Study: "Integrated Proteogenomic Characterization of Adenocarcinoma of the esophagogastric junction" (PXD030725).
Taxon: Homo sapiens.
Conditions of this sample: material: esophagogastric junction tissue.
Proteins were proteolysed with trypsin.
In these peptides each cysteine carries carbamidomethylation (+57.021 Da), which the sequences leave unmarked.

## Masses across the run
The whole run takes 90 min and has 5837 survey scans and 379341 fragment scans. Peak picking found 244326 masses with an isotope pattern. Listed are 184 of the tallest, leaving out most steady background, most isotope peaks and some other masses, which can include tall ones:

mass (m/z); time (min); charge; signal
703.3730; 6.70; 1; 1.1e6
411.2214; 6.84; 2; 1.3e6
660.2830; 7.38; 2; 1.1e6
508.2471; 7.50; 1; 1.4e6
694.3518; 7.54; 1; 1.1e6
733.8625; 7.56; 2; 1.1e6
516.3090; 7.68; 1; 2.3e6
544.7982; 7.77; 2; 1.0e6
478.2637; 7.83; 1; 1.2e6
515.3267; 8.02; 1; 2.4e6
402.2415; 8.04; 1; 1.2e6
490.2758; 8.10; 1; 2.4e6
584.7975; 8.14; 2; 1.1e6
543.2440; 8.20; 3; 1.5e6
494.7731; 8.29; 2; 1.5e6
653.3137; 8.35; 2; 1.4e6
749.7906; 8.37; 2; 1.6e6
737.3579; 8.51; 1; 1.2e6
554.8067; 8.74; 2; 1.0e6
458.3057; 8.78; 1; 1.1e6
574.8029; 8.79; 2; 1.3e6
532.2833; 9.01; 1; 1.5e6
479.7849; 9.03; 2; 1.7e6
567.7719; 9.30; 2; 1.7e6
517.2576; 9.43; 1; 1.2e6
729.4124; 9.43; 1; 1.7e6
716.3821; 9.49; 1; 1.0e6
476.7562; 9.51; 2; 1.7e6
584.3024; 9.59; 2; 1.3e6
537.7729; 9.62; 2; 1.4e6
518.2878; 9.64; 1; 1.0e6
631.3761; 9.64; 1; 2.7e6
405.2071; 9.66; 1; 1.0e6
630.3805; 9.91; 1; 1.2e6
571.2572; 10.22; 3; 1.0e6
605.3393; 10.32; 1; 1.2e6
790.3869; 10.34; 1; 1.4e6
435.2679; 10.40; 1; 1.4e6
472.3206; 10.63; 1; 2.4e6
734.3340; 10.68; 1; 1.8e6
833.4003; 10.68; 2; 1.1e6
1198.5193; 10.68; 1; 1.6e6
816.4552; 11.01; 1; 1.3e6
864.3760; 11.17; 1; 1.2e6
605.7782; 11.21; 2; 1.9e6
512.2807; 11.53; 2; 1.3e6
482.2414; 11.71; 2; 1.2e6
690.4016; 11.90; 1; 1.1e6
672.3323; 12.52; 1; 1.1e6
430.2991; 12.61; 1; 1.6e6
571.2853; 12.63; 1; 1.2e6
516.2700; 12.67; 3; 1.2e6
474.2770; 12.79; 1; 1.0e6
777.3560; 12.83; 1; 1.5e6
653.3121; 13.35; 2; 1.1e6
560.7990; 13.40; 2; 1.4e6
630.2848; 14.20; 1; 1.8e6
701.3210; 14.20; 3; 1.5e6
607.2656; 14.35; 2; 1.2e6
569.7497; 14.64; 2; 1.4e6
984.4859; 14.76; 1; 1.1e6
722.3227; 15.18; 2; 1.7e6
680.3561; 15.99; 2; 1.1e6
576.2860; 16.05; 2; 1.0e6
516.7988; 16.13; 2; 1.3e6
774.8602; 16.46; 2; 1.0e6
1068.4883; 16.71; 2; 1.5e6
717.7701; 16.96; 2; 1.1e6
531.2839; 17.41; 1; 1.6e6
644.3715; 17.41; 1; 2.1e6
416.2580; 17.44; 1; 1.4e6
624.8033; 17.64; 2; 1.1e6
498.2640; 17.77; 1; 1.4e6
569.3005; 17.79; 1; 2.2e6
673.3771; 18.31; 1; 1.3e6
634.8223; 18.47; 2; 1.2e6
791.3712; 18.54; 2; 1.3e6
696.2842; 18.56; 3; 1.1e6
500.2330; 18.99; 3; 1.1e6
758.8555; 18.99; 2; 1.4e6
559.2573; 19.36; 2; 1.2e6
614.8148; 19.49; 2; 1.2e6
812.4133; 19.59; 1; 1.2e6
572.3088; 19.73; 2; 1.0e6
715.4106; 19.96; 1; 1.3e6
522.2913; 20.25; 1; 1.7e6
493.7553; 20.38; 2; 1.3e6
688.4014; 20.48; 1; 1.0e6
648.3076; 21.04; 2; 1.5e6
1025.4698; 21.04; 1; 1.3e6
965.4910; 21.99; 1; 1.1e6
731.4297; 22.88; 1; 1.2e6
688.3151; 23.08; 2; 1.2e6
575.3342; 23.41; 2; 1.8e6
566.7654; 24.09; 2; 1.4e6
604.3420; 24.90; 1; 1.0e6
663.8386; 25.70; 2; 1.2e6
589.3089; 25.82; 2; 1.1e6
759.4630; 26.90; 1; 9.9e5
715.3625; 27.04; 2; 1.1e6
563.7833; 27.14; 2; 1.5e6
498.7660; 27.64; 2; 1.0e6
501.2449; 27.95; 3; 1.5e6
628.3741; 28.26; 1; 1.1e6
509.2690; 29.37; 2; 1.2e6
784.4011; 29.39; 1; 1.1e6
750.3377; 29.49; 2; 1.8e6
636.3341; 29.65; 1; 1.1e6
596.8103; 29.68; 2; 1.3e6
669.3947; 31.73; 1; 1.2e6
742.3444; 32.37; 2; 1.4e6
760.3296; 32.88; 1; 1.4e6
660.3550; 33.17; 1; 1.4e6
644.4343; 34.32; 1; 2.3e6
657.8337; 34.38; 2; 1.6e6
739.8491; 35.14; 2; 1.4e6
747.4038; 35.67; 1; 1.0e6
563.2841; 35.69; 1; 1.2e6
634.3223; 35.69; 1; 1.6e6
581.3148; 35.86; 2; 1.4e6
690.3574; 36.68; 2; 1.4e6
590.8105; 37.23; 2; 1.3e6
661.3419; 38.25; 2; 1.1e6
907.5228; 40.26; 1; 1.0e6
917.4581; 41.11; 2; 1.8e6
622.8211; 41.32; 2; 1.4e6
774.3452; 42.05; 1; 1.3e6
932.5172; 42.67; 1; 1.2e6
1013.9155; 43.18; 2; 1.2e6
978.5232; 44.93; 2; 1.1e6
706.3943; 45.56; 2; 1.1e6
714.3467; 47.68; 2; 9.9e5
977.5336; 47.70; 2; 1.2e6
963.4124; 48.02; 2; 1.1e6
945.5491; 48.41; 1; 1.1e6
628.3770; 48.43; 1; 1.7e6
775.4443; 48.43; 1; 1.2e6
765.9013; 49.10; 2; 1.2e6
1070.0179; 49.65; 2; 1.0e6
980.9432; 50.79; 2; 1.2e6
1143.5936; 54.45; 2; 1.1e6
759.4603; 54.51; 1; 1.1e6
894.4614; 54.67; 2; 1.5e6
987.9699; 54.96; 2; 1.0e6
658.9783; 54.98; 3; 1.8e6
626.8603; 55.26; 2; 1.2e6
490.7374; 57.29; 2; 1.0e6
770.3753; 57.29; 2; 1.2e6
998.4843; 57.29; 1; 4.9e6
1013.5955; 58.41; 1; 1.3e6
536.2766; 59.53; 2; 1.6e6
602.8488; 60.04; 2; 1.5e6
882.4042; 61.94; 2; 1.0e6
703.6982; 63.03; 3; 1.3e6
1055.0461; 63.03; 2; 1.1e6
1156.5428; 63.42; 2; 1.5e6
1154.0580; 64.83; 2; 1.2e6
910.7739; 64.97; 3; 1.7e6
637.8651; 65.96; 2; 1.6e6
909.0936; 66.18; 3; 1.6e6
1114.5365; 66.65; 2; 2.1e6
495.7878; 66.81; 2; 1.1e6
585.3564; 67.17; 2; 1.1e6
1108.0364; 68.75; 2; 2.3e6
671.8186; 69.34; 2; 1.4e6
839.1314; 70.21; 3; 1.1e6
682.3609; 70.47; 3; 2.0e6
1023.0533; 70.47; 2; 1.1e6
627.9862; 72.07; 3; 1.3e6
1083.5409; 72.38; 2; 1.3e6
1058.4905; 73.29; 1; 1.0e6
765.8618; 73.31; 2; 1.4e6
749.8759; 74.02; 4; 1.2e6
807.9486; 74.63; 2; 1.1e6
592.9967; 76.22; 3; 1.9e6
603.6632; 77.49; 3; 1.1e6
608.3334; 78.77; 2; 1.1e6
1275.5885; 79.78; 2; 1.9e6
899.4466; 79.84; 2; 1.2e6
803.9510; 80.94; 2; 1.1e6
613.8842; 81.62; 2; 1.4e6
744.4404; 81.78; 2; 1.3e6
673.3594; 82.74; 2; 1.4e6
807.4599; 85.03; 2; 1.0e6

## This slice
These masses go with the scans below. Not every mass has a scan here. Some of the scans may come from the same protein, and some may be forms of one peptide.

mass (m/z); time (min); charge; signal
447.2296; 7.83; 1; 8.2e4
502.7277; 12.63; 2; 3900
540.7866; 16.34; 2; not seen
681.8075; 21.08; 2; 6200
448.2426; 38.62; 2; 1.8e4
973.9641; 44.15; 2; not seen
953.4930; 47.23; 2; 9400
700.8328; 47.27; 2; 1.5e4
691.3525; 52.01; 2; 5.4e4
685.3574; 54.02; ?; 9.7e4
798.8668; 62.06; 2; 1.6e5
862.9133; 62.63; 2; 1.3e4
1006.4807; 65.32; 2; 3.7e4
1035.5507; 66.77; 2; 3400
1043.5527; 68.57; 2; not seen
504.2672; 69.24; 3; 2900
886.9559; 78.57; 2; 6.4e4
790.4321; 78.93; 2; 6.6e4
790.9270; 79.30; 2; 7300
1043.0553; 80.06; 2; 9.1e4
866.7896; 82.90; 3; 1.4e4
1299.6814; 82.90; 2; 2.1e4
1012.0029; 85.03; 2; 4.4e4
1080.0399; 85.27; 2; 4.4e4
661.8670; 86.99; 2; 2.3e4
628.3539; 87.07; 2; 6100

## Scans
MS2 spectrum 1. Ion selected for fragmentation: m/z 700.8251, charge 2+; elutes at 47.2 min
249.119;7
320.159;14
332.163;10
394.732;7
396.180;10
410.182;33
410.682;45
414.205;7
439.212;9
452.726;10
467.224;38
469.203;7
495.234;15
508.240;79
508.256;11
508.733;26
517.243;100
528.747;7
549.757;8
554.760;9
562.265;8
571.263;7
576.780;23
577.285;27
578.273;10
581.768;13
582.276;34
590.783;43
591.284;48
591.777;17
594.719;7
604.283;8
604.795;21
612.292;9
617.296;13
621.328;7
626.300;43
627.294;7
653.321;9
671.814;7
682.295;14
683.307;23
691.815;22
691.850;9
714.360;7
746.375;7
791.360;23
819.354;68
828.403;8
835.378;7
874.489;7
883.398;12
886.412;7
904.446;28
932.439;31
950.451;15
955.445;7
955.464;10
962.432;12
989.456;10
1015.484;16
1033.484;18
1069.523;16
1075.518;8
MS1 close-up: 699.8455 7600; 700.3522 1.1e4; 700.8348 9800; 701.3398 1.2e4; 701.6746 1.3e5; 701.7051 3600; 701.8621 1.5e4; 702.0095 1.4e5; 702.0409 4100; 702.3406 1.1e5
Match: GMLHQDHITFAM
Chance of being right: 99%
Marked peaks:
| m/z | ion |
|---|---|
| 320.159 | int TFA |
| 410.182 | b7^2 |
| 439.212 | b4 |
| 467.224 | int DHIT |
| 508.240 | b9-H2O^2 |
| 508.733 | b9-NH3^2 |
| 517.243 | b9^2 |
| 581.768 | b10-H2O^2 |
| 590.783 | b10^2 |
| 591.284 | b10^2 M+1 |
| 617.296 | b11-H2O^2 |
| 626.300 | b11^2 |
| 682.295 | b6 |
| 691.815 | precursor-H2O^2 |
| 791.360 | a7 |
| 819.354 | b7 |
| 904.446 | a8 |
| 932.439 | b8 |
| 962.432 | y8 |
| 1015.484 | b9-H2O |
| 1033.484 | b9 |

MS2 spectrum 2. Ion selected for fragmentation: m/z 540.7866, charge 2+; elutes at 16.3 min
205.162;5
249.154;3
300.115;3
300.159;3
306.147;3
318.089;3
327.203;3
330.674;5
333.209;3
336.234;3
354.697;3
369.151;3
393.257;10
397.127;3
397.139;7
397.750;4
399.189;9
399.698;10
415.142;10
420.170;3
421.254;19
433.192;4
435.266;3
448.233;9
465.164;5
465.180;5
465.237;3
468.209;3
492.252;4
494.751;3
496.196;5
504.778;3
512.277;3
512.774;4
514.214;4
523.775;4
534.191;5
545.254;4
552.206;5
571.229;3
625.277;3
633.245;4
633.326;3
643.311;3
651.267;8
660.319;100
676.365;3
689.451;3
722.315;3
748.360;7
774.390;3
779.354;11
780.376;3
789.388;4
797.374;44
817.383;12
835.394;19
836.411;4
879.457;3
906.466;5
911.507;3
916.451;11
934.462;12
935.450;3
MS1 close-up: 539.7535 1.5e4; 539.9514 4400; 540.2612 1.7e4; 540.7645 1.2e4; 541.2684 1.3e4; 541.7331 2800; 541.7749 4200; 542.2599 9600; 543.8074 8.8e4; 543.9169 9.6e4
Match: GLIHPDDSVK
Chance of being right: 99%
Marked peaks:
| m/z | ion |
|---|---|
| 318.089 | int DDS |
| 333.209 | y3 |
| 393.257 | a4 |
| 399.189 | y7^2 |
| 415.142 | int PDDS |
| 421.254 | b4 |
| 448.233 | y4 |
| 512.277 | y9^2 |
| 514.214 | int PDDSV |
| 545.254 | y5-H2O |
| 633.326 | b6 |
| 660.319 | y6 |
| 748.360 | b7 |
| 779.354 | y7-H2O |
| 797.374 | y7 |
| 817.383 | b8-H2O |
| 835.394 | b8 |
| 906.466 | a9 |
| 916.451 | b9-H2O |
| 934.462 | b9 |

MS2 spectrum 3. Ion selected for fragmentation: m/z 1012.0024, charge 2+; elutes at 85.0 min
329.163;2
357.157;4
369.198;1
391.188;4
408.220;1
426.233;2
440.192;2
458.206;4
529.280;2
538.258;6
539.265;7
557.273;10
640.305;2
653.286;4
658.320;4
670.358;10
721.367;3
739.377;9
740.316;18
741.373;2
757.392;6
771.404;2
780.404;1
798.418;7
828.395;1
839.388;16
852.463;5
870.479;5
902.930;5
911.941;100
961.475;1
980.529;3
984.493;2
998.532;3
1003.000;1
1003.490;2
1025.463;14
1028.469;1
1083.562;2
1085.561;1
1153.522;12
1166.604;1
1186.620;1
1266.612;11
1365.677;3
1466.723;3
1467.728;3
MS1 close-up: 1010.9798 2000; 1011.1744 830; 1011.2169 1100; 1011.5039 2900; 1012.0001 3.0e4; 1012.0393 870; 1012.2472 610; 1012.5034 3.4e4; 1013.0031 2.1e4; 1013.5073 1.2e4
Match: TVPAGMTVIQWVSDFSER
Chance of being right: 99%
Marked peaks:
| m/z | ion |
|---|---|
| 357.157 | int PAGM |
| 391.188 | y3 |
| 408.220 | b5-H2O |
| 426.233 | b5 |
| 458.206 | int PAGMT |
| 529.280 | a6 |
| 538.258 | y4 |
| 539.265 | b6-H2O |
| 557.273 | b6 |
| 640.305 | b7-H2O |
| 653.286 | y5 |
| 658.320 | b7 |
| 739.377 | b8-H2O |
| 740.316 | y6 |
| 757.392 | b8 |
| 839.388 | y7 |
| 852.463 | b9-H2O |
| 870.479 | b9 |
| 902.930 | y16-H2O^2 |
| 911.941 | y16^2 |
| 961.475 | y17^2 |
| 980.529 | b10-H2O |
| 998.532 | b10 |
| 1003.000 | precursor-H2O^2 |
| 1003.490 | precursor-NH3^2 |
| 1025.463 | y8 |
| 1153.522 | y9 |
| 1166.604 | b11-H2O |
| 1266.612 | y10 |
| 1365.677 | y11 |
| 1466.723 | y12 |
| 1467.728 | b14-H2O |

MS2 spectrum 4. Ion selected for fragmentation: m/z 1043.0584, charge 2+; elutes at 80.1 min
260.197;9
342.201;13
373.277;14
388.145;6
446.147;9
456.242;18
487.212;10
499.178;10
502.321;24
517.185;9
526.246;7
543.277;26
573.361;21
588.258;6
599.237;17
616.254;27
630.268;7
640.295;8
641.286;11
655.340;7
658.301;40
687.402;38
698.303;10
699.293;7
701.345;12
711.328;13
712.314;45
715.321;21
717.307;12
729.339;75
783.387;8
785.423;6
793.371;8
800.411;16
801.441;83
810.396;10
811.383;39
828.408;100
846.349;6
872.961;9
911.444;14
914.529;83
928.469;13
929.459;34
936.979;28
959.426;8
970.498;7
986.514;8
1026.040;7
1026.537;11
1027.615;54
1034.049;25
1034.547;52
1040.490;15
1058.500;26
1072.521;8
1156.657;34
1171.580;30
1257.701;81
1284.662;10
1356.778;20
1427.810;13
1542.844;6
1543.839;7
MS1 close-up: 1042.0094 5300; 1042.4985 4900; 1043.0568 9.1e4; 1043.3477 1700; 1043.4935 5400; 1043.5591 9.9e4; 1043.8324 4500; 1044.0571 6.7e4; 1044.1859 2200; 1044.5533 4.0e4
Match: IVENSDAVTEILNNAELLK
Chance of being right: 99%
Marked peaks:
| m/z | ion |
|---|---|
| 260.197 | y2 |
| 342.201 | b3 |
| 373.277 | y3 |
| 388.145 | int NSDA |
| 446.147 | int ENSD |
| 456.242 | b4 |
| 502.321 | y4 |
| 526.246 | b5-NH3 |
| 543.277 | b5 |
| 573.361 | y5 |
| 640.295 | b6-H2O |
| 658.301 | b6 |
| 687.402 | y6 |
| 701.345 | a7 |
| 711.328 | b7-H2O |
| 712.314 | b7-NH3 |
| 729.339 | b7 |
| 800.411 | a8 |
| 801.441 | y7 |
| 810.396 | b8-H2O |
| 811.383 | b8-NH3 |
| 828.408 | b8 |
| 911.444 | b9-H2O |
| 914.529 | y8 |
| 928.469 | y17-NH3^2 |
| 929.459 | b9 |
| 936.979 | y17^2 |
| 986.514 | y18^2 |
| 1027.615 | y9 |
| 1034.049 | precursor-H2O^2 |
| 1034.547 | precursor-NH3^2 |
| 1040.490 | b10-H2O |
| 1058.500 | b10 |
| 1156.657 | y10 |
| 1171.580 | b11 |
| 1257.701 | y11 |
| 1284.662 | b12 |
| 1356.778 | y12 |
| 1427.810 | y13 |
| 1542.844 | y14 |
| 1543.839 | y14 M+1 |

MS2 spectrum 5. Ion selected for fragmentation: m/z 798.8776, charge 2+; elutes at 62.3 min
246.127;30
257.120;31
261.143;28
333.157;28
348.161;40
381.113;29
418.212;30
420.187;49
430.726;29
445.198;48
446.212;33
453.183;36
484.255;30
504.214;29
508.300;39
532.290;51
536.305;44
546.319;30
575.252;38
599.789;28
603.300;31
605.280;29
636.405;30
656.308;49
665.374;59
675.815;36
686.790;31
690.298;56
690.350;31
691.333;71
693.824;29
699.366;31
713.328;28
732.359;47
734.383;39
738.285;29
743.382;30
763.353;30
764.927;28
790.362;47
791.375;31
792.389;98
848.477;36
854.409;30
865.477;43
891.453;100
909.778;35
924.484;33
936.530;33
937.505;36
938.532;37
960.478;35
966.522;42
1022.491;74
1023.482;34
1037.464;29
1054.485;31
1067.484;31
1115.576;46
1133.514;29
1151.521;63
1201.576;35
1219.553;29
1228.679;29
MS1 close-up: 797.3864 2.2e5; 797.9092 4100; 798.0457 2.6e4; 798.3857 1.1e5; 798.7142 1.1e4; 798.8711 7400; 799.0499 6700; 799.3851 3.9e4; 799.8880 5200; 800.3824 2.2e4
Match: ATCIEMVTSLAYTH
Chance of being right: 99%
Marked peaks:
| m/z | ion |
|---|---|
| 257.120 | y2 |
| 418.212 | a4 |
| 420.187 | y3 |
| 446.212 | b4 |
| 575.252 | b5 |
| 691.333 | y6 |
| 763.353 | y13^2 |
| 790.362 | precursor-NH3^2 |
| 792.389 | y7 |
| 891.453 | y8 |
| 1022.491 | y9 |
| 1133.514 | y10-H2O |
| 1151.521 | y10 |

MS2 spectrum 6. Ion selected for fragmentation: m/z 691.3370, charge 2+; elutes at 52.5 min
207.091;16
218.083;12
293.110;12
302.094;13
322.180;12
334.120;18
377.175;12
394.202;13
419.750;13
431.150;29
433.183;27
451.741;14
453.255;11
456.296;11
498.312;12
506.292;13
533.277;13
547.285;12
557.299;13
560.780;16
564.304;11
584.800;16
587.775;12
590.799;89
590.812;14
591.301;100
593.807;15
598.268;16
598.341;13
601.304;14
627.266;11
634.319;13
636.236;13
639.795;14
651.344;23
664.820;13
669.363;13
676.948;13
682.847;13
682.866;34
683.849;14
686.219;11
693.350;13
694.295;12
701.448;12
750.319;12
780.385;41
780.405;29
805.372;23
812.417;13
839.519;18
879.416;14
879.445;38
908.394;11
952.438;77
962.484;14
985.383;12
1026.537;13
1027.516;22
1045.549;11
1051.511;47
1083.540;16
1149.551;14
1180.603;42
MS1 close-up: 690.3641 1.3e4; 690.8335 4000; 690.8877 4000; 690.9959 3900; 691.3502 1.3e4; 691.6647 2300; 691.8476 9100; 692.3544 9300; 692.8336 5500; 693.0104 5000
Match: NSPGFVEYVVDR
Chance of being right: 99%
Marked peaks:
| m/z | ion |
|---|---|
| 533.277 | y9-H2O^2 |
| 590.799 | y10^2 |
| 591.301 | y10^2 M+1 |
| 634.319 | y11^2 |
| 651.344 | y5 |
| 780.385 | y6 |
| 879.445 | y7 |
| 1026.537 | y8 |
| 1083.540 | y9 |
| 1180.603 | y10 |

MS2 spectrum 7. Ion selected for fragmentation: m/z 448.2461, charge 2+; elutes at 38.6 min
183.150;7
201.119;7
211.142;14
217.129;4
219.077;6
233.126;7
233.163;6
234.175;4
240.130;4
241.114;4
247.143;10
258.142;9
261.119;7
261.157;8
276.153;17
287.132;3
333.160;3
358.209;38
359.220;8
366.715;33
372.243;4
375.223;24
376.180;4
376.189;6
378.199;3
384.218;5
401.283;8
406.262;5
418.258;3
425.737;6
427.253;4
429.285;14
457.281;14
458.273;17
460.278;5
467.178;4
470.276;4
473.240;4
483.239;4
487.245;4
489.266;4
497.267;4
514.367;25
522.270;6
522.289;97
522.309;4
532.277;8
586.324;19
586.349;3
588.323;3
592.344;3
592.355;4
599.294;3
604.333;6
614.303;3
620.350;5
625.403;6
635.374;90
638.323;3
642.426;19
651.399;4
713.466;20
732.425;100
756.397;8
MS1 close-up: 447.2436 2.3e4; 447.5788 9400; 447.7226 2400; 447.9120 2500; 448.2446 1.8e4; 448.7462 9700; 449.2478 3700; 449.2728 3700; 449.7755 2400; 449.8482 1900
Match: YPIFVEK
Chance of being right: 99%
Marked peaks:
| m/z | ion |
|---|---|
| 211.142 | int PI |
| 233.126 | a2 |
| 233.163 | int IF-CO |
| 247.143 | int FV |
| 258.142 | y2-H2O |
| 261.119 | b2 |
| 261.157 | int IF |
| 276.153 | y2 |
| 358.209 | int PIF |
| 366.715 | y6^2 |
| 375.223 | y3 |
| 457.281 | int PIFV |
| 489.266 | int IFVE |
| 522.289 | y4 |
| 586.324 | int PIFVE |
| 635.374 | y5 |
| 732.425 | y6 |

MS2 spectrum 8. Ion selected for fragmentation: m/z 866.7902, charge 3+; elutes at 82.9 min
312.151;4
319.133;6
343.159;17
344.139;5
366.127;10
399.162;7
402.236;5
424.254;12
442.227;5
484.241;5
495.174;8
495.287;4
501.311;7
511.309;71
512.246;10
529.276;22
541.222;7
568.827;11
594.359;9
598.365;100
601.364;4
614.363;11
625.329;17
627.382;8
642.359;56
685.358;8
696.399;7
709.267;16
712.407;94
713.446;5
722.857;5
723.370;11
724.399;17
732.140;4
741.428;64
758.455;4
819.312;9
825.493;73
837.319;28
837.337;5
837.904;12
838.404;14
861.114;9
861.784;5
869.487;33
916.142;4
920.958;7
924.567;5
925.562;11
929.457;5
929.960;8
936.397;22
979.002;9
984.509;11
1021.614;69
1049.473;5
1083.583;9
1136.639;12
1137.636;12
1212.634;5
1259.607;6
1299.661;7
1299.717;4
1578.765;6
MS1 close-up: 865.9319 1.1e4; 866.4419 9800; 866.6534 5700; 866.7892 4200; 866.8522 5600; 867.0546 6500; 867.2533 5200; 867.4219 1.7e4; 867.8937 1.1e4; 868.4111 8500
Match: FGNPLLVQDVESYDPVLNPVLNR
Chance of being right: 99%
Marked peaks:
| m/z | ion |
|---|---|
| 343.159 | int VQD |
| 366.127 | int SYD |
| 399.162 | b4-NH3 |
| 424.254 | int PVLN |
| 442.227 | int VQDV |
| 495.174 | int ESYD |
| 501.311 | y4 |
| 511.309 | y9^2 |
| 512.246 | b5-NH3 |
| 529.276 | b5 |
| 568.827 | y10^2 |
| 598.365 | y5 |
| 614.363 | a6 |
| 625.329 | b6-NH3 |
| 642.359 | b6 |
| 685.358 | y12-NH3^2 |
| 712.407 | y6 |
| 724.399 | b7-NH3 |
| 741.428 | b7 |
| 825.493 | y7 |
| 861.114 | precursor-NH3^3 |
| 869.487 | b8 |
| 920.958 | y16-NH3^2 |
| 924.567 | y8 |
| 929.457 | y16^2 |
| 929.960 | y16^2 M+1 |
| 979.002 | y17^2 |
| 984.509 | b9 |
| 1021.614 | y9 |
| 1083.583 | b10 |
| 1136.639 | y10 |
| 1137.636 | y10 M+1 |
| 1212.634 | b11 |
| 1299.661 | b12 |
| 1299.717 | y11 |

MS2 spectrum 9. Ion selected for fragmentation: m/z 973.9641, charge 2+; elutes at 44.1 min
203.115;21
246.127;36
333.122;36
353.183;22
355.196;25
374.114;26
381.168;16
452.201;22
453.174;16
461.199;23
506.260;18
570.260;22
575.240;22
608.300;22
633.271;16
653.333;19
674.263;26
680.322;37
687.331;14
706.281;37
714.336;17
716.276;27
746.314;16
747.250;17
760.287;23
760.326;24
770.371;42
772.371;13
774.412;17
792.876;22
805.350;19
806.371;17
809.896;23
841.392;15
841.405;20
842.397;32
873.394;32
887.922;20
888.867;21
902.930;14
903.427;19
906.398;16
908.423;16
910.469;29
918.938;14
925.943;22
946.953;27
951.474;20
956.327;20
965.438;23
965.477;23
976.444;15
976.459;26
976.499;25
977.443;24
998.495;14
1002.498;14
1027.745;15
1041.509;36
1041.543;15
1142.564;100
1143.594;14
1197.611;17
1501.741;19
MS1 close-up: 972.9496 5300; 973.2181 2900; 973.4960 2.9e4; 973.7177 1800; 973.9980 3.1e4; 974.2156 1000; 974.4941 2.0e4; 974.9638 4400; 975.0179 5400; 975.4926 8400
Relative to scan 5, this peptide measures about 350.17 Da heavier. Shared peaks include that scan's b5. Moved by the same mass: scan 5's y3 to 770.371 (y6 here), y6 to 1041.509 (y9 here), y7 to 1142.564 (y10 here).
Match: ATCIEMVTSLAYTHHGR
Chance of being right: 99%
Marked peaks:
| m/z | ion |
|---|---|
| 333.122 | b3 |
| 506.260 | y4 |
| 575.240 | b5 |
| 706.281 | b6 |
| 770.371 | y6 |
| 805.350 | b7 |
| 841.405 | y7 |
| 887.922 | y15^2 |
| 906.398 | b8 |
| 965.438 | precursor-NH3^2 |
| 1041.509 | y9 |
| 1142.564 | y10 |
| 1501.741 | y13 |

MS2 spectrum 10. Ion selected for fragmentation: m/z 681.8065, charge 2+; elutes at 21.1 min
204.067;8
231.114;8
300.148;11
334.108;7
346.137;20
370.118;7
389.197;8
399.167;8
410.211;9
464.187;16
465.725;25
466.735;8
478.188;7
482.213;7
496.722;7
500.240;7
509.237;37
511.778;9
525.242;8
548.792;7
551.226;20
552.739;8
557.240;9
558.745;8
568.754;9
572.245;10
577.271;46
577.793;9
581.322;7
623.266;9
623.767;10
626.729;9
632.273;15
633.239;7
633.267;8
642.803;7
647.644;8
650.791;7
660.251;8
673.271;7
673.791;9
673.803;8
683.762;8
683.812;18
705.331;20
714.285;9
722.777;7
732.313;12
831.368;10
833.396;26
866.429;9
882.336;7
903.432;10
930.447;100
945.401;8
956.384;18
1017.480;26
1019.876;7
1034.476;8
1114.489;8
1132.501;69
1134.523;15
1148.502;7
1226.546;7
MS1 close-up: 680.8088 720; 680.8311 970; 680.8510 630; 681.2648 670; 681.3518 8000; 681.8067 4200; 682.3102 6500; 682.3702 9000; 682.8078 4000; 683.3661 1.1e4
Match: VMDSPQQICER
Chance of being right: 99%
Marked peaks:
| m/z | ion |
|---|---|
| 231.114 | b2 |
| 334.108 | int MDS |
| 346.137 | b3 |
| 464.187 | y3 |
| 465.725 | y7^2 |
| 500.240 | y8-H2O^2 |
| 509.237 | y8^2 |
| 577.271 | y4 |
| 623.266 | y10-H2O^2 |
| 623.767 | y10-NH3^2 |
| 632.273 | y10^2 |
| 705.331 | y5 |
| 833.396 | y6 |
| 930.447 | y7 |
| 1017.480 | y8 |
| 1114.489 | y9-H2O |
| 1132.501 | y9 |

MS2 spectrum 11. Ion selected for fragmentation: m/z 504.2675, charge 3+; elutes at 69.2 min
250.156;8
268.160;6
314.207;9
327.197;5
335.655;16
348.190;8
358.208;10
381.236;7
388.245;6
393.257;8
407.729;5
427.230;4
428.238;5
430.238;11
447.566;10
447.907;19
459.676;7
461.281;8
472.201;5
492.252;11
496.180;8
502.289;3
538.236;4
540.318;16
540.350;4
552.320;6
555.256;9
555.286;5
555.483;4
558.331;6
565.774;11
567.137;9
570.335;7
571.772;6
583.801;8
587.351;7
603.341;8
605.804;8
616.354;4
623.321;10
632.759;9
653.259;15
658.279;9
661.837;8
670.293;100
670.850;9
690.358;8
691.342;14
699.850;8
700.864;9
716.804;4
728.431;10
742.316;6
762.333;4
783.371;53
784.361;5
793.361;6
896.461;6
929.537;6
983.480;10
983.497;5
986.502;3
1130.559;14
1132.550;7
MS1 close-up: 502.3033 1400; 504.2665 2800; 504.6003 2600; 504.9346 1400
Match: LGPLFSLLN[Deamidated]ENHR
Chance of being right: 90%
Other contenders: LGPLFSLLNEN[Deamidated]HR (prob. 10%)
The doubt is over which residue is modified.
Marked peaks under the best match:
| m/z | ion |
|---|---|
| 250.156 | b3-H2O |
| 314.207 | int SLL |
| 335.655 | y5^2 |
| 348.190 | int LFS |
| 472.201 | int LN[Deamidated]EN |
| 492.252 | y8^2 |
| 496.180 | int N[Deamidated]ENH |
| 538.236 | y4-NH3 |
| 555.256 | y4 |
| 558.331 | int PLFSL |
| 565.774 | y9^2 |
| 653.259 | y5-NH3 |
| 661.837 | y11-H2O^2 |
| 670.293 | y5 |
| 670.850 | y11^2 |
| 690.358 | y12-H2O^2 |
| 728.431 | b7 |
| 783.371 | y6 |
| 896.461 | y7 |
| 983.497 | y8 |
| 1130.559 | y9 |

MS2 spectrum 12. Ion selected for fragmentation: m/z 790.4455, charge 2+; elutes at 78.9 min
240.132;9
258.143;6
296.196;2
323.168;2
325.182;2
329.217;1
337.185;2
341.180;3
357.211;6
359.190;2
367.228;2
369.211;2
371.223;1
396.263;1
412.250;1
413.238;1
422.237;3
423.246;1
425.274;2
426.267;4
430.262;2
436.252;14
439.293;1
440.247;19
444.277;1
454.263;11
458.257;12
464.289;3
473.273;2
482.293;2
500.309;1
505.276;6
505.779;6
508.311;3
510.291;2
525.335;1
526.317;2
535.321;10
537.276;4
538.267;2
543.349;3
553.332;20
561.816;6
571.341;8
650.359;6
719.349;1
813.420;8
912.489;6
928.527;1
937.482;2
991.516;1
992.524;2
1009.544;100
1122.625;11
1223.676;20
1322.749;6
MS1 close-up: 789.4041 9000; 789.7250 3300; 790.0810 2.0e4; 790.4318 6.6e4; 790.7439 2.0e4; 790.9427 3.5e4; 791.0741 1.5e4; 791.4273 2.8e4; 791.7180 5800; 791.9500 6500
Match: ASVVTLPVYLNFTR
Chance of being right: 99%
Marked peaks:
| m/z | ion |
|---|---|
| 240.132 | b3-H2O |
| 258.143 | b3 |
| 329.217 | a4 |
| 357.211 | b4 |
| 430.262 | a5 |
| 440.247 | b5-H2O |
| 458.257 | b5 |
| 473.273 | int LPVY |
| 505.276 | y8^2 |
| 505.779 | y8^2 M+1 |
| 537.276 | y4 |
| 538.267 | int YLNF |
| 543.349 | a6 |
| 553.332 | b6-H2O |
| 561.816 | y9^2 |
| 571.341 | b6 |
| 650.359 | y5 |
| 813.420 | y6 |
| 912.489 | y7 |
| 992.524 | y8-NH3 |
| 1009.544 | y8 |
| 1122.625 | y9 |
| 1223.676 | y10 |
| 1322.749 | y11 |

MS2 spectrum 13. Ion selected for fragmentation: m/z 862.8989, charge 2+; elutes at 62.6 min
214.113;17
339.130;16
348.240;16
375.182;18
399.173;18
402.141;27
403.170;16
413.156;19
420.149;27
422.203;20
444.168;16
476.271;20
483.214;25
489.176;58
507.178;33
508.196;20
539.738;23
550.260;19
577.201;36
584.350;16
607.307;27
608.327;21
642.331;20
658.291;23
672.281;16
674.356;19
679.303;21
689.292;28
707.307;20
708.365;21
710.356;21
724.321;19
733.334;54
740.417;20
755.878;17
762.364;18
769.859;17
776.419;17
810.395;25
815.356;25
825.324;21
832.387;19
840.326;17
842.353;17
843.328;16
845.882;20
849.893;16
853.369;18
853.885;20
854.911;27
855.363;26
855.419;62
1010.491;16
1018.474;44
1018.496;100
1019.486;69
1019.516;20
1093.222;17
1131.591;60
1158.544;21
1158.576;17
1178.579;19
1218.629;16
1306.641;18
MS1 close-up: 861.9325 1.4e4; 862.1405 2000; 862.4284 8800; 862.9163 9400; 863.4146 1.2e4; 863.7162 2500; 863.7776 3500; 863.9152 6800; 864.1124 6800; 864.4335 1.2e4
Match: STACSSIYFTMESLK
Chance of being right: 99%
Marked peaks:
| m/z | ion |
|---|---|
| 402.141 | b4-H2O |
| 420.149 | b4 |
| 476.271 | y4 |
| 489.176 | b5-H2O |
| 507.178 | b5 |
| 607.307 | y5 |
| 679.303 | a7 |
| 689.292 | b7-H2O |
| 707.307 | b7 |
| 708.365 | y6 |
| 724.321 | y12-H2O^2 |
| 733.334 | y12^2 |
| 853.885 | precursor-H2O^2 |
| 855.419 | y7 |
| 1018.496 | y8 |
| 1131.591 | y9 |
| 1218.629 | y10 |

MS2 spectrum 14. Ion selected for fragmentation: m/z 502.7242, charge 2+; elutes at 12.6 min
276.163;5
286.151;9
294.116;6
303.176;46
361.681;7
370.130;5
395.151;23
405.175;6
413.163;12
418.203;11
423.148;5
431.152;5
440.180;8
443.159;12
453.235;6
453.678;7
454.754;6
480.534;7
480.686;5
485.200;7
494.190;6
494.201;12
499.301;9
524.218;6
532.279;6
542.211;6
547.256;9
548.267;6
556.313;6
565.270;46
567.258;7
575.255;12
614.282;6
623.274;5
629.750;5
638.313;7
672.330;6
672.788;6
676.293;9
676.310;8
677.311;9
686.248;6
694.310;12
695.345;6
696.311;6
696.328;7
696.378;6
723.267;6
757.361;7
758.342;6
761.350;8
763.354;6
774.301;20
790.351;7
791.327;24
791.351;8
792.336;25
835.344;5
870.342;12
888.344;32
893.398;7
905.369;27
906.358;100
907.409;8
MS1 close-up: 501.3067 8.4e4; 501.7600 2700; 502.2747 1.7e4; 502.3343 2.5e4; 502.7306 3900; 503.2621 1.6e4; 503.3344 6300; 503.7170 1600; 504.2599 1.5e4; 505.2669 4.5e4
Match: VD[Dehydrated]NEFDQR
Chance of being right: 90%
Marked peaks:
| m/z | ion |
|---|---|
| 286.151 | y2-NH3 |
| 303.176 | y2 |
| 418.203 | y3 |
| 423.148 | b4-NH3 |
| 440.180 | b4 |
| 547.256 | y4-H2O |
| 565.270 | y4 |
| 694.310 | y5 |
| 790.351 | y6-H2O |
| 791.327 | y6-NH3 |
| 792.336 | y6-NH3 M+1 |
| 888.344 | y7-NH3 |
| 905.369 | y7 |

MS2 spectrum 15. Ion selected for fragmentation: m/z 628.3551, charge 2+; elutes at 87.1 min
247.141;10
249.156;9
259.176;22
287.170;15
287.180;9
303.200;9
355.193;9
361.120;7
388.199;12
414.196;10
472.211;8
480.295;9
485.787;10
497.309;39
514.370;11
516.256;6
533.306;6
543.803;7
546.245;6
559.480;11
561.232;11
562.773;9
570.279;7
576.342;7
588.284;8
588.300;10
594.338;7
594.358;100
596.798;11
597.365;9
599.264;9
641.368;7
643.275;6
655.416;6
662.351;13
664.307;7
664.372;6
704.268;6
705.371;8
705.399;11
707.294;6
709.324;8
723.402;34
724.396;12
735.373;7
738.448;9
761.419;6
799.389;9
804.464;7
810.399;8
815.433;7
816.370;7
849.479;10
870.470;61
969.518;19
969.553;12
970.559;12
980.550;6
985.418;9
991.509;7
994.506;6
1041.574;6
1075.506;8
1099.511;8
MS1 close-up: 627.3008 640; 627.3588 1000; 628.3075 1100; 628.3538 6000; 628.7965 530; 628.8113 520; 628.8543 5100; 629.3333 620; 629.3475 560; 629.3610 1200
Match: [Delta:H(2)C(2)]-IFVFEPPPGVK
Chance of being right: 85%
Marked peaks:
| m/z | ion |
|---|---|
| 249.156 | y5^2 |
| 259.176 | a2 |
| 287.180 | b2 |
| 303.200 | y3 |
| 497.309 | y5 |
| 533.306 | b4 |
| 594.358 | y6 |
| 662.351 | b5 |
| 705.399 | y7-H2O |
| 723.402 | y7 |
| 870.470 | y8 |
| 969.553 | y9 |
| 970.559 | y9 M+1 |

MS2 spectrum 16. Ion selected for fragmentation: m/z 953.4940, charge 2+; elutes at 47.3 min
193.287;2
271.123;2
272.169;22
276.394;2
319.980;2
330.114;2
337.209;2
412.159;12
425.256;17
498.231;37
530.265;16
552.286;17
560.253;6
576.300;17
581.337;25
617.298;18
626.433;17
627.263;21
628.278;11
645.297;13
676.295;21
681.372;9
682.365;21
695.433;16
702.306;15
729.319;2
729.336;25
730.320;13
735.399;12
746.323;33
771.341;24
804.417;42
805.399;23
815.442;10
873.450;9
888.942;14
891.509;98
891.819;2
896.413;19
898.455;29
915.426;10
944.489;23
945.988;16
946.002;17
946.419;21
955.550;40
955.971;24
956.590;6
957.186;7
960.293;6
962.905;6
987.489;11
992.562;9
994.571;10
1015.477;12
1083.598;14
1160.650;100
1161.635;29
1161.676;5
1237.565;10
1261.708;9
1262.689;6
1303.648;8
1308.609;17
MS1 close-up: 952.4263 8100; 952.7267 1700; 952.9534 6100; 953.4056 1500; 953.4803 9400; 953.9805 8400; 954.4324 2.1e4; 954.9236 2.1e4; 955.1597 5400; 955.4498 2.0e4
Match: LWSEETPATPIGQAIHR
Chance of being right: 45%
Marked peaks:
| m/z | ion |
|---|---|
| 425.256 | y3 |
| 498.231 | b4-H2O |
| 645.297 | b5 |
| 681.372 | y6 |
| 746.323 | b6 |
| 891.509 | y8 |
| 896.413 | b8-H2O |
| 944.489 | precursor-H2O^2 |
| 992.562 | y9 |
| 1015.477 | b9 |
| 1160.650 | y11 |
| 1261.708 | y12 |

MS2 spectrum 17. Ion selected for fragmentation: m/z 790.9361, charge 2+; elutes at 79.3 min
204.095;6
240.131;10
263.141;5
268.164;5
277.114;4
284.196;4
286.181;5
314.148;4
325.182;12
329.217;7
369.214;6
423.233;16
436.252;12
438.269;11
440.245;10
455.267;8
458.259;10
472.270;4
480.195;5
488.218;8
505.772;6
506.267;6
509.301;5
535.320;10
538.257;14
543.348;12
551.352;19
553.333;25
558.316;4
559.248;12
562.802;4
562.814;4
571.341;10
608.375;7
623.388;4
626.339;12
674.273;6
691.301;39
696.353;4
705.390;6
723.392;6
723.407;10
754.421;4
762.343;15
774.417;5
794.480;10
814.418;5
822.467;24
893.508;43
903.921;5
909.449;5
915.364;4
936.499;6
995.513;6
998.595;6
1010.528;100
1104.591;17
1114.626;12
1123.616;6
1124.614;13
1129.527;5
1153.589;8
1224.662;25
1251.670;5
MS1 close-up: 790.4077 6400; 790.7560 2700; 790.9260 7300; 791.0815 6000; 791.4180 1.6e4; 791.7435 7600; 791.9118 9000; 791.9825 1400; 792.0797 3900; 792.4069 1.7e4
Compared with scan 12, this peptide measures about 0.98 Da heavier. The peaks in common include scan 12's b5 and b6. Moved by the same mass, divided by the ion's charge: that scan's y4 to 538.257, y6 to 814.418, y8 to 1010.528, y8^2 to 505.772, y9 to 1123.616.
Match: ASVVTLPVYLN[Deamidated]FTR
Chance of being right: 85%
Marked peaks:
| m/z | ion |
|---|---|
| 240.131 | b3-H2O |
| 423.233 | y3 |
| 440.245 | b5-H2O |
| 458.259 | b5 |
| 505.772 | y8^2 |
| 538.257 | y4 |
| 543.348 | a6 |
| 553.333 | b6-H2O |
| 571.341 | b6 |
| 814.418 | y6 |
| 1010.528 | y8 |
| 1123.616 | y9 |
| 1224.662 | y10 |

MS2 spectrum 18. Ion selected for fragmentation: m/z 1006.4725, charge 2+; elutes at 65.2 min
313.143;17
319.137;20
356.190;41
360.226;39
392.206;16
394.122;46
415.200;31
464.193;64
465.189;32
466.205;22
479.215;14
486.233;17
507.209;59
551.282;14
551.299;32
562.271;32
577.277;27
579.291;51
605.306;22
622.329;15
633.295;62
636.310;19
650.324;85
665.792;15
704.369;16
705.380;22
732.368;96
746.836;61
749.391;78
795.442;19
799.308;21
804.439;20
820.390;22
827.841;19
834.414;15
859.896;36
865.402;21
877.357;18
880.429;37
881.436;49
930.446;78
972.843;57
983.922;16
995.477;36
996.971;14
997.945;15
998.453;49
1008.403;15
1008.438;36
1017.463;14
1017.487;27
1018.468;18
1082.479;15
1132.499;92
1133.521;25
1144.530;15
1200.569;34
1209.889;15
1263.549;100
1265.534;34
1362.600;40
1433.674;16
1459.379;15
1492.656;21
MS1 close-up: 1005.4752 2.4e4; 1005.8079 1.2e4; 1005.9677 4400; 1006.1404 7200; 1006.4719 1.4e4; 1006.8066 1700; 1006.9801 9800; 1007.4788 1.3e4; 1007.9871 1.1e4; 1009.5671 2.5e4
Compared with scan 10, this peptide measures about 649.33 Da heavier. Shared peaks include that scan's y3, y4, y7, y8 and y9. Shifted by that mass: that scan's b2 to 880.429 (b8 here), b3 to 995.477 (b9 here).
Match: FFGNLAVMDSPQQICER
Chance of being right: 99%
Marked peaks:
| m/z | ion |
|---|---|
| 319.137 | int FGN |
| 356.190 | int GNLA |
| 464.193 | y3 |
| 466.205 | b4 |
| 551.299 | a5 |
| 562.271 | b5-NH3 |
| 577.277 | y4 |
| 579.291 | b5 |
| 622.329 | a6 |
| 633.295 | b6-NH3 |
| 650.324 | b6 |
| 732.368 | b7-NH3 |
| 749.391 | b7 |
| 880.429 | b8 |
| 930.446 | y7 |
| 995.477 | b9 |
| 997.945 | precursor-NH3^2 |
| 1017.487 | y8 |
| 1082.479 | b10 |
| 1132.499 | y9 |
| 1263.549 | y10 |
| 1362.600 | y11 |
| 1433.674 | y12 |

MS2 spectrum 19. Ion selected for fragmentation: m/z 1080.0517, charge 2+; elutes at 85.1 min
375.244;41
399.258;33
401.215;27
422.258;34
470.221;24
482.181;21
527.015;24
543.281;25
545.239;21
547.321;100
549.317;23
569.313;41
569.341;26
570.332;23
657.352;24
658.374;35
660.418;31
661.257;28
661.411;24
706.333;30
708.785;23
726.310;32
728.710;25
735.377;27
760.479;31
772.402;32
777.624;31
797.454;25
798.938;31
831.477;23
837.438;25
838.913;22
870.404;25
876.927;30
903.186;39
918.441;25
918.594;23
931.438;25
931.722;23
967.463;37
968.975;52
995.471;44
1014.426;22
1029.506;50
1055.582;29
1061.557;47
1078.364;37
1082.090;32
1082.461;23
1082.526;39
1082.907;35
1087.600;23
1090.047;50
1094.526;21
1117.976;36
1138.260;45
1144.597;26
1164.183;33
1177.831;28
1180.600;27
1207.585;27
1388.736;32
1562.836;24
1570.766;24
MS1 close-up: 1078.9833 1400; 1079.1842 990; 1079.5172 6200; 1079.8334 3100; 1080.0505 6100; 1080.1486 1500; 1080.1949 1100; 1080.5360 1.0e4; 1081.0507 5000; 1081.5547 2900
Match: IIVGADSDPFSSFYLPGFVK
Chance of being right: 60%
Marked peaks:
| m/z | ion |
|---|---|
| 547.321 | y5 |
| 660.418 | y6 |
| 1144.597 | y10 |
| 1388.736 | y12 |

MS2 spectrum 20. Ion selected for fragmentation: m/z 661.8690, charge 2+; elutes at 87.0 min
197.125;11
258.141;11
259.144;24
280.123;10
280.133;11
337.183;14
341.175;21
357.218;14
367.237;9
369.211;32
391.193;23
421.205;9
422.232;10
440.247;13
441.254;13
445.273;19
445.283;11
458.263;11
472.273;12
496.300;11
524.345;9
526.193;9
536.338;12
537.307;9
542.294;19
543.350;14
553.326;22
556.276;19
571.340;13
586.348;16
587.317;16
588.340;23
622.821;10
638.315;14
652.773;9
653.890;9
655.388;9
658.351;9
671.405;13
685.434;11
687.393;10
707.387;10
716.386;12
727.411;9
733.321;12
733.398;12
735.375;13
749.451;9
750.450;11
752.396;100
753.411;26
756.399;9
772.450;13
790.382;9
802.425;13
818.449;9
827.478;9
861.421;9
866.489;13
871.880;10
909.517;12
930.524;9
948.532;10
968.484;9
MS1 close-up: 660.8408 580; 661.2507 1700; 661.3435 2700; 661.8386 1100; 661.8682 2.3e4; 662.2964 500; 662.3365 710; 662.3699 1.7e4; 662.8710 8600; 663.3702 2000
Against scan 12, the neutral mass is about 257.15 Da lighter. The peaks in common include scan 12's b3, b4, b5 and b6. Shifted by that mass: that scan's y6 to 556.276 (y4 here), y8 to 752.396 (y6 here).
Match: ASVVTLPVYLNF
Chance of being right: 99%
Marked peaks:
| m/z | ion |
|---|---|
| 258.141 | b3 |
| 280.133 | y2 |
| 357.218 | b4 |
| 440.247 | b5-H2O |
| 458.263 | b5 |
| 543.350 | a6 |
| 553.326 | b6-H2O |
| 556.276 | y4 |
| 571.340 | b6 |
| 587.317 | int PVYLN |
| 638.315 | y5-NH3 |
| 735.375 | y6-NH3 |
| 749.451 | b8-H2O |
| 752.396 | y6 |
| 930.524 | b9 |
| 948.532 | y8-H2O |

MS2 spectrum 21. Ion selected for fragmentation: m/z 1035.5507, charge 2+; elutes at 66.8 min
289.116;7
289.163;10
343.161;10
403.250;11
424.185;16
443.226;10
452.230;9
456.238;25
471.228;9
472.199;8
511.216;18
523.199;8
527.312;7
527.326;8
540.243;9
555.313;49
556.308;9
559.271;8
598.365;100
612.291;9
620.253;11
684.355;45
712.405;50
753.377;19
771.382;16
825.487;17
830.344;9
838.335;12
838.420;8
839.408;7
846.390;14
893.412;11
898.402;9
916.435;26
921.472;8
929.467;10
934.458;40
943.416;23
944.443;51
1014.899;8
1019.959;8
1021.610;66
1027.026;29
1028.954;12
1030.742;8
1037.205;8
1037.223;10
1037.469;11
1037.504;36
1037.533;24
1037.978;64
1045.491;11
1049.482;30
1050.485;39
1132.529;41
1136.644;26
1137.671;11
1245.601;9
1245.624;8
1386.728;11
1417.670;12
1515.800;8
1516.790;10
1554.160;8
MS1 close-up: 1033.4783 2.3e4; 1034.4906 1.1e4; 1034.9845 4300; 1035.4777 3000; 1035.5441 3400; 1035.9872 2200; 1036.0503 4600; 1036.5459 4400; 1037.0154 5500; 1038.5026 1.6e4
Compared with scan 8, the neutral mass is about 528.26 Da lighter. The peaks in common include that scan's y5, y6, y7, y9, y10 and y16^2. Shifted by that mass: that scan's b9 to 456.238 (b4 here), b10 to 555.313 (b5 here), b11 to 684.355 (b6 here), b12 to 771.382 (b7 here).
Match: LVQDVESYDPVLNPVLNR
Chance of being right: 99%
Marked peaks:
| m/z | ion |
|---|---|
| 289.163 | y2 |
| 343.161 | int VQD |
| 456.238 | b4 |
| 472.199 | int QDVE |
| 555.313 | b5 |
| 598.365 | y5 |
| 684.355 | b6 |
| 712.405 | y6 |
| 753.377 | b7-H2O |
| 771.382 | b7 |
| 825.487 | y7 |
| 916.435 | b8-H2O |
| 929.467 | y16^2 |
| 934.458 | b8 |
| 1021.610 | y9 |
| 1027.026 | precursor-NH3^2 |
| 1049.482 | b9 |
| 1050.485 | b9 M+1 |
| 1136.644 | y10 |
| 1245.601 | b11 |
| 1386.728 | y12 |
| 1515.800 | y13 |
| 1516.790 | y13 M+1 |

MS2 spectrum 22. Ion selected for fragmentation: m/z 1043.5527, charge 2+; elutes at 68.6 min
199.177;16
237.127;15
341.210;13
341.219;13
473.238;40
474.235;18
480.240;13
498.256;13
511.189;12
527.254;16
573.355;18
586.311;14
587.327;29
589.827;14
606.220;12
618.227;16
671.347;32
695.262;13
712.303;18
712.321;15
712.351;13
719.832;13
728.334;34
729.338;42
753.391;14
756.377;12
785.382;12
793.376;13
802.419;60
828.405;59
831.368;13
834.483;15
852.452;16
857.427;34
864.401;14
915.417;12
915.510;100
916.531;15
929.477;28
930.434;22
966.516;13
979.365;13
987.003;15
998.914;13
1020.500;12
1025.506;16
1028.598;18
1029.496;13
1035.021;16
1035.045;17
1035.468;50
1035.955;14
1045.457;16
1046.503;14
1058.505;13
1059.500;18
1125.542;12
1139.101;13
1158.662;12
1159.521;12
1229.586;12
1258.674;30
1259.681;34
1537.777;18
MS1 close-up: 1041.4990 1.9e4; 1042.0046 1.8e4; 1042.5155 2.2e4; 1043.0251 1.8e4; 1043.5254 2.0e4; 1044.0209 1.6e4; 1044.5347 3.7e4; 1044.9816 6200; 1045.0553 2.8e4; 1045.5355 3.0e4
Match: no reliable match

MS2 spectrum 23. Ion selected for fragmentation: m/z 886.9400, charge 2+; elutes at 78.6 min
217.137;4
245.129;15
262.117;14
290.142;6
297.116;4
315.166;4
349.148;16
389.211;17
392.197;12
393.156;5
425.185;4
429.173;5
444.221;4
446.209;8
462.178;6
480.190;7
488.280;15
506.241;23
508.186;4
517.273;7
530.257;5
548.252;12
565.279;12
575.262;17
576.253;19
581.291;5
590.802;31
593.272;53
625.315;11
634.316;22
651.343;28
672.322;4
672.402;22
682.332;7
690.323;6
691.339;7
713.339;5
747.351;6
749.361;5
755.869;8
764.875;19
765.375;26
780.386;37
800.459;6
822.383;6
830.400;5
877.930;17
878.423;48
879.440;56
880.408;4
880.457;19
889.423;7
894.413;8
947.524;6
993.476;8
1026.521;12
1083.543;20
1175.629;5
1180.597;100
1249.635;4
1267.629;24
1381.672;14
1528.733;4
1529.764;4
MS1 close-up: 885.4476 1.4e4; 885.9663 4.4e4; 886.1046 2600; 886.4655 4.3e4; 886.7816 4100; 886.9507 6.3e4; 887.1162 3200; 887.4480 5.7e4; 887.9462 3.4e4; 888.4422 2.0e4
Against scan 6, the neutral mass is about 391.21 Da heavier. The peaks in common include scan 6's y5, y6, y7, y8, y9, y10, y10^2 and y11^2.
Match: LMFNSPGFVEYVVDR
Chance of being right: 99%
Marked peaks:
| m/z | ion |
|---|---|
| 217.137 | a2 |
| 245.129 | b2 |
| 262.117 | int FN |
| 290.142 | y2 |
| 349.148 | int FNS |
| 389.211 | y3 |
| 392.197 | b3 |
| 393.156 | int MFN |
| 480.190 | int MFNS |
| 488.280 | y4 |
| 506.241 | b4 |
| 530.257 | int PGFVE |
| 565.279 | a5 |
| 575.262 | b5-H2O |
| 576.253 | b5-NH3 |
| 590.802 | y10^2 |
| 593.272 | b5 |
| 625.315 | y11-H2O^2 |
| 634.316 | y11^2 |
| 651.343 | y5 |
| 672.322 | b6-H2O |
| 682.332 | y12-H2O^2 |
| 690.323 | b6 |
| 691.339 | y12^2 |
| 747.351 | b7 |
| 755.869 | y13-H2O^2 |
| 764.875 | y13^2 |
| 765.375 | y13^2 M+1 |
| 780.386 | y6 |
| 830.400 | y14^2 |
| 877.930 | precursor-H2O^2 |
| 878.423 | precursor-NH3^2 |
| 879.440 | y7 |
| 894.413 | b8 |
| 993.476 | b9 |
| 1026.521 | y8 |
| 1083.543 | y9 |
| 1180.597 | y10 |
| 1267.629 | y11 |
| 1381.672 | y12 |
| 1528.733 | y13 |

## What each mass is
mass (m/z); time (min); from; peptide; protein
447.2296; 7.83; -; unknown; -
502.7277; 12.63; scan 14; VD[Dehydrated]NEFDQR; DYNC1H1
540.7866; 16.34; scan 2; GLIHPDDSVK; PSMD5
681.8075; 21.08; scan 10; VMDSPQQICER; PSMD5
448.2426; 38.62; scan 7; YPIFVEK; PSMD5
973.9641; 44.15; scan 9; ATCIEMVTSLAYTHHGR; PSMD5
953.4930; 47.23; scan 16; LWSEETPATPIGQAIHR (only a guess); DYNC1H1, if the peptide is right
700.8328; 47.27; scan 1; GMLHQDHITFAM; DYNC1H1
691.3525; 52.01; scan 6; NSPGFVEYVVDR; PSMD5
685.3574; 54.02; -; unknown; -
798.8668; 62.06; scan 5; ATCIEMVTSLAYTH; PSMD5
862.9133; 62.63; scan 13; STACSSIYFTMESLK; DYNC1H1
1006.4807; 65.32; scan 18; FFGNLAVMDSPQQICER; PSMD5
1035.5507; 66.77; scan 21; LVQDVESYDPVLNPVLNR; DYNC1H1
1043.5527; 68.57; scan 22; unknown; -
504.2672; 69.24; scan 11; LGPLFSLLN[Deamidated]ENHR (site uncertain); PSMD5
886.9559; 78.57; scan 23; LMFNSPGFVEYVVDR; PSMD5
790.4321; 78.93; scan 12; ASVVTLPVYLNFTR; DYNC1H1
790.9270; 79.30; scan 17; ASVVTLPVYLN[Deamidated]FTR; DYNC1H1
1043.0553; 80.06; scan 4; IVENSDAVTEILNNAELLK; PSMD5
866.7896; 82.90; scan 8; FGNPLLVQDVESYDPVLNPVLNR; DYNC1H1
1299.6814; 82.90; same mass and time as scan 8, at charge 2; FGNPLLVQDVESYDPVLNPVLNR; DYNC1H1
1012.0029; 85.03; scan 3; TVPAGMTVIQWVSDFSER; DYNC1H1
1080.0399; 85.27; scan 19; IIVGADSDPFSSFYLPGFVK (uncertain); PSMD5, if the peptide is right
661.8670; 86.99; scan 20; ASVVTLPVYLNF; DYNC1H1
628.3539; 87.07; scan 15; [Delta:H(2)C(2)]-IFVFEPPPGVK; DYNC1H1

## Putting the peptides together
- Scans 1, 3, 8, 12, 13, 14, 15, 17, 20 and 21: 9 peptides of Cytoplasmic dynein 1 heavy chain 1 (DYNC1H1, Q14204). These scans cover residues 3629-3651, 3805-3819, 3874-3885, 4144-4154, 4256-4263, 4468-4485 and 4602-4615 of its 4646 residues. Scan 16 may belong here too.
- Scans 2, 4, 5, 6, 7, 9, 10, 11, 18 and 23: 10 peptides of 26S proteasome non-ATPase regulatory subunit 5 (PSMD5, Q16401). These scans cover residues 46-58, 91-100, 110-128, 225-241, 276-299 and 430-444 of its 504 residues. Scan 19 may belong here too.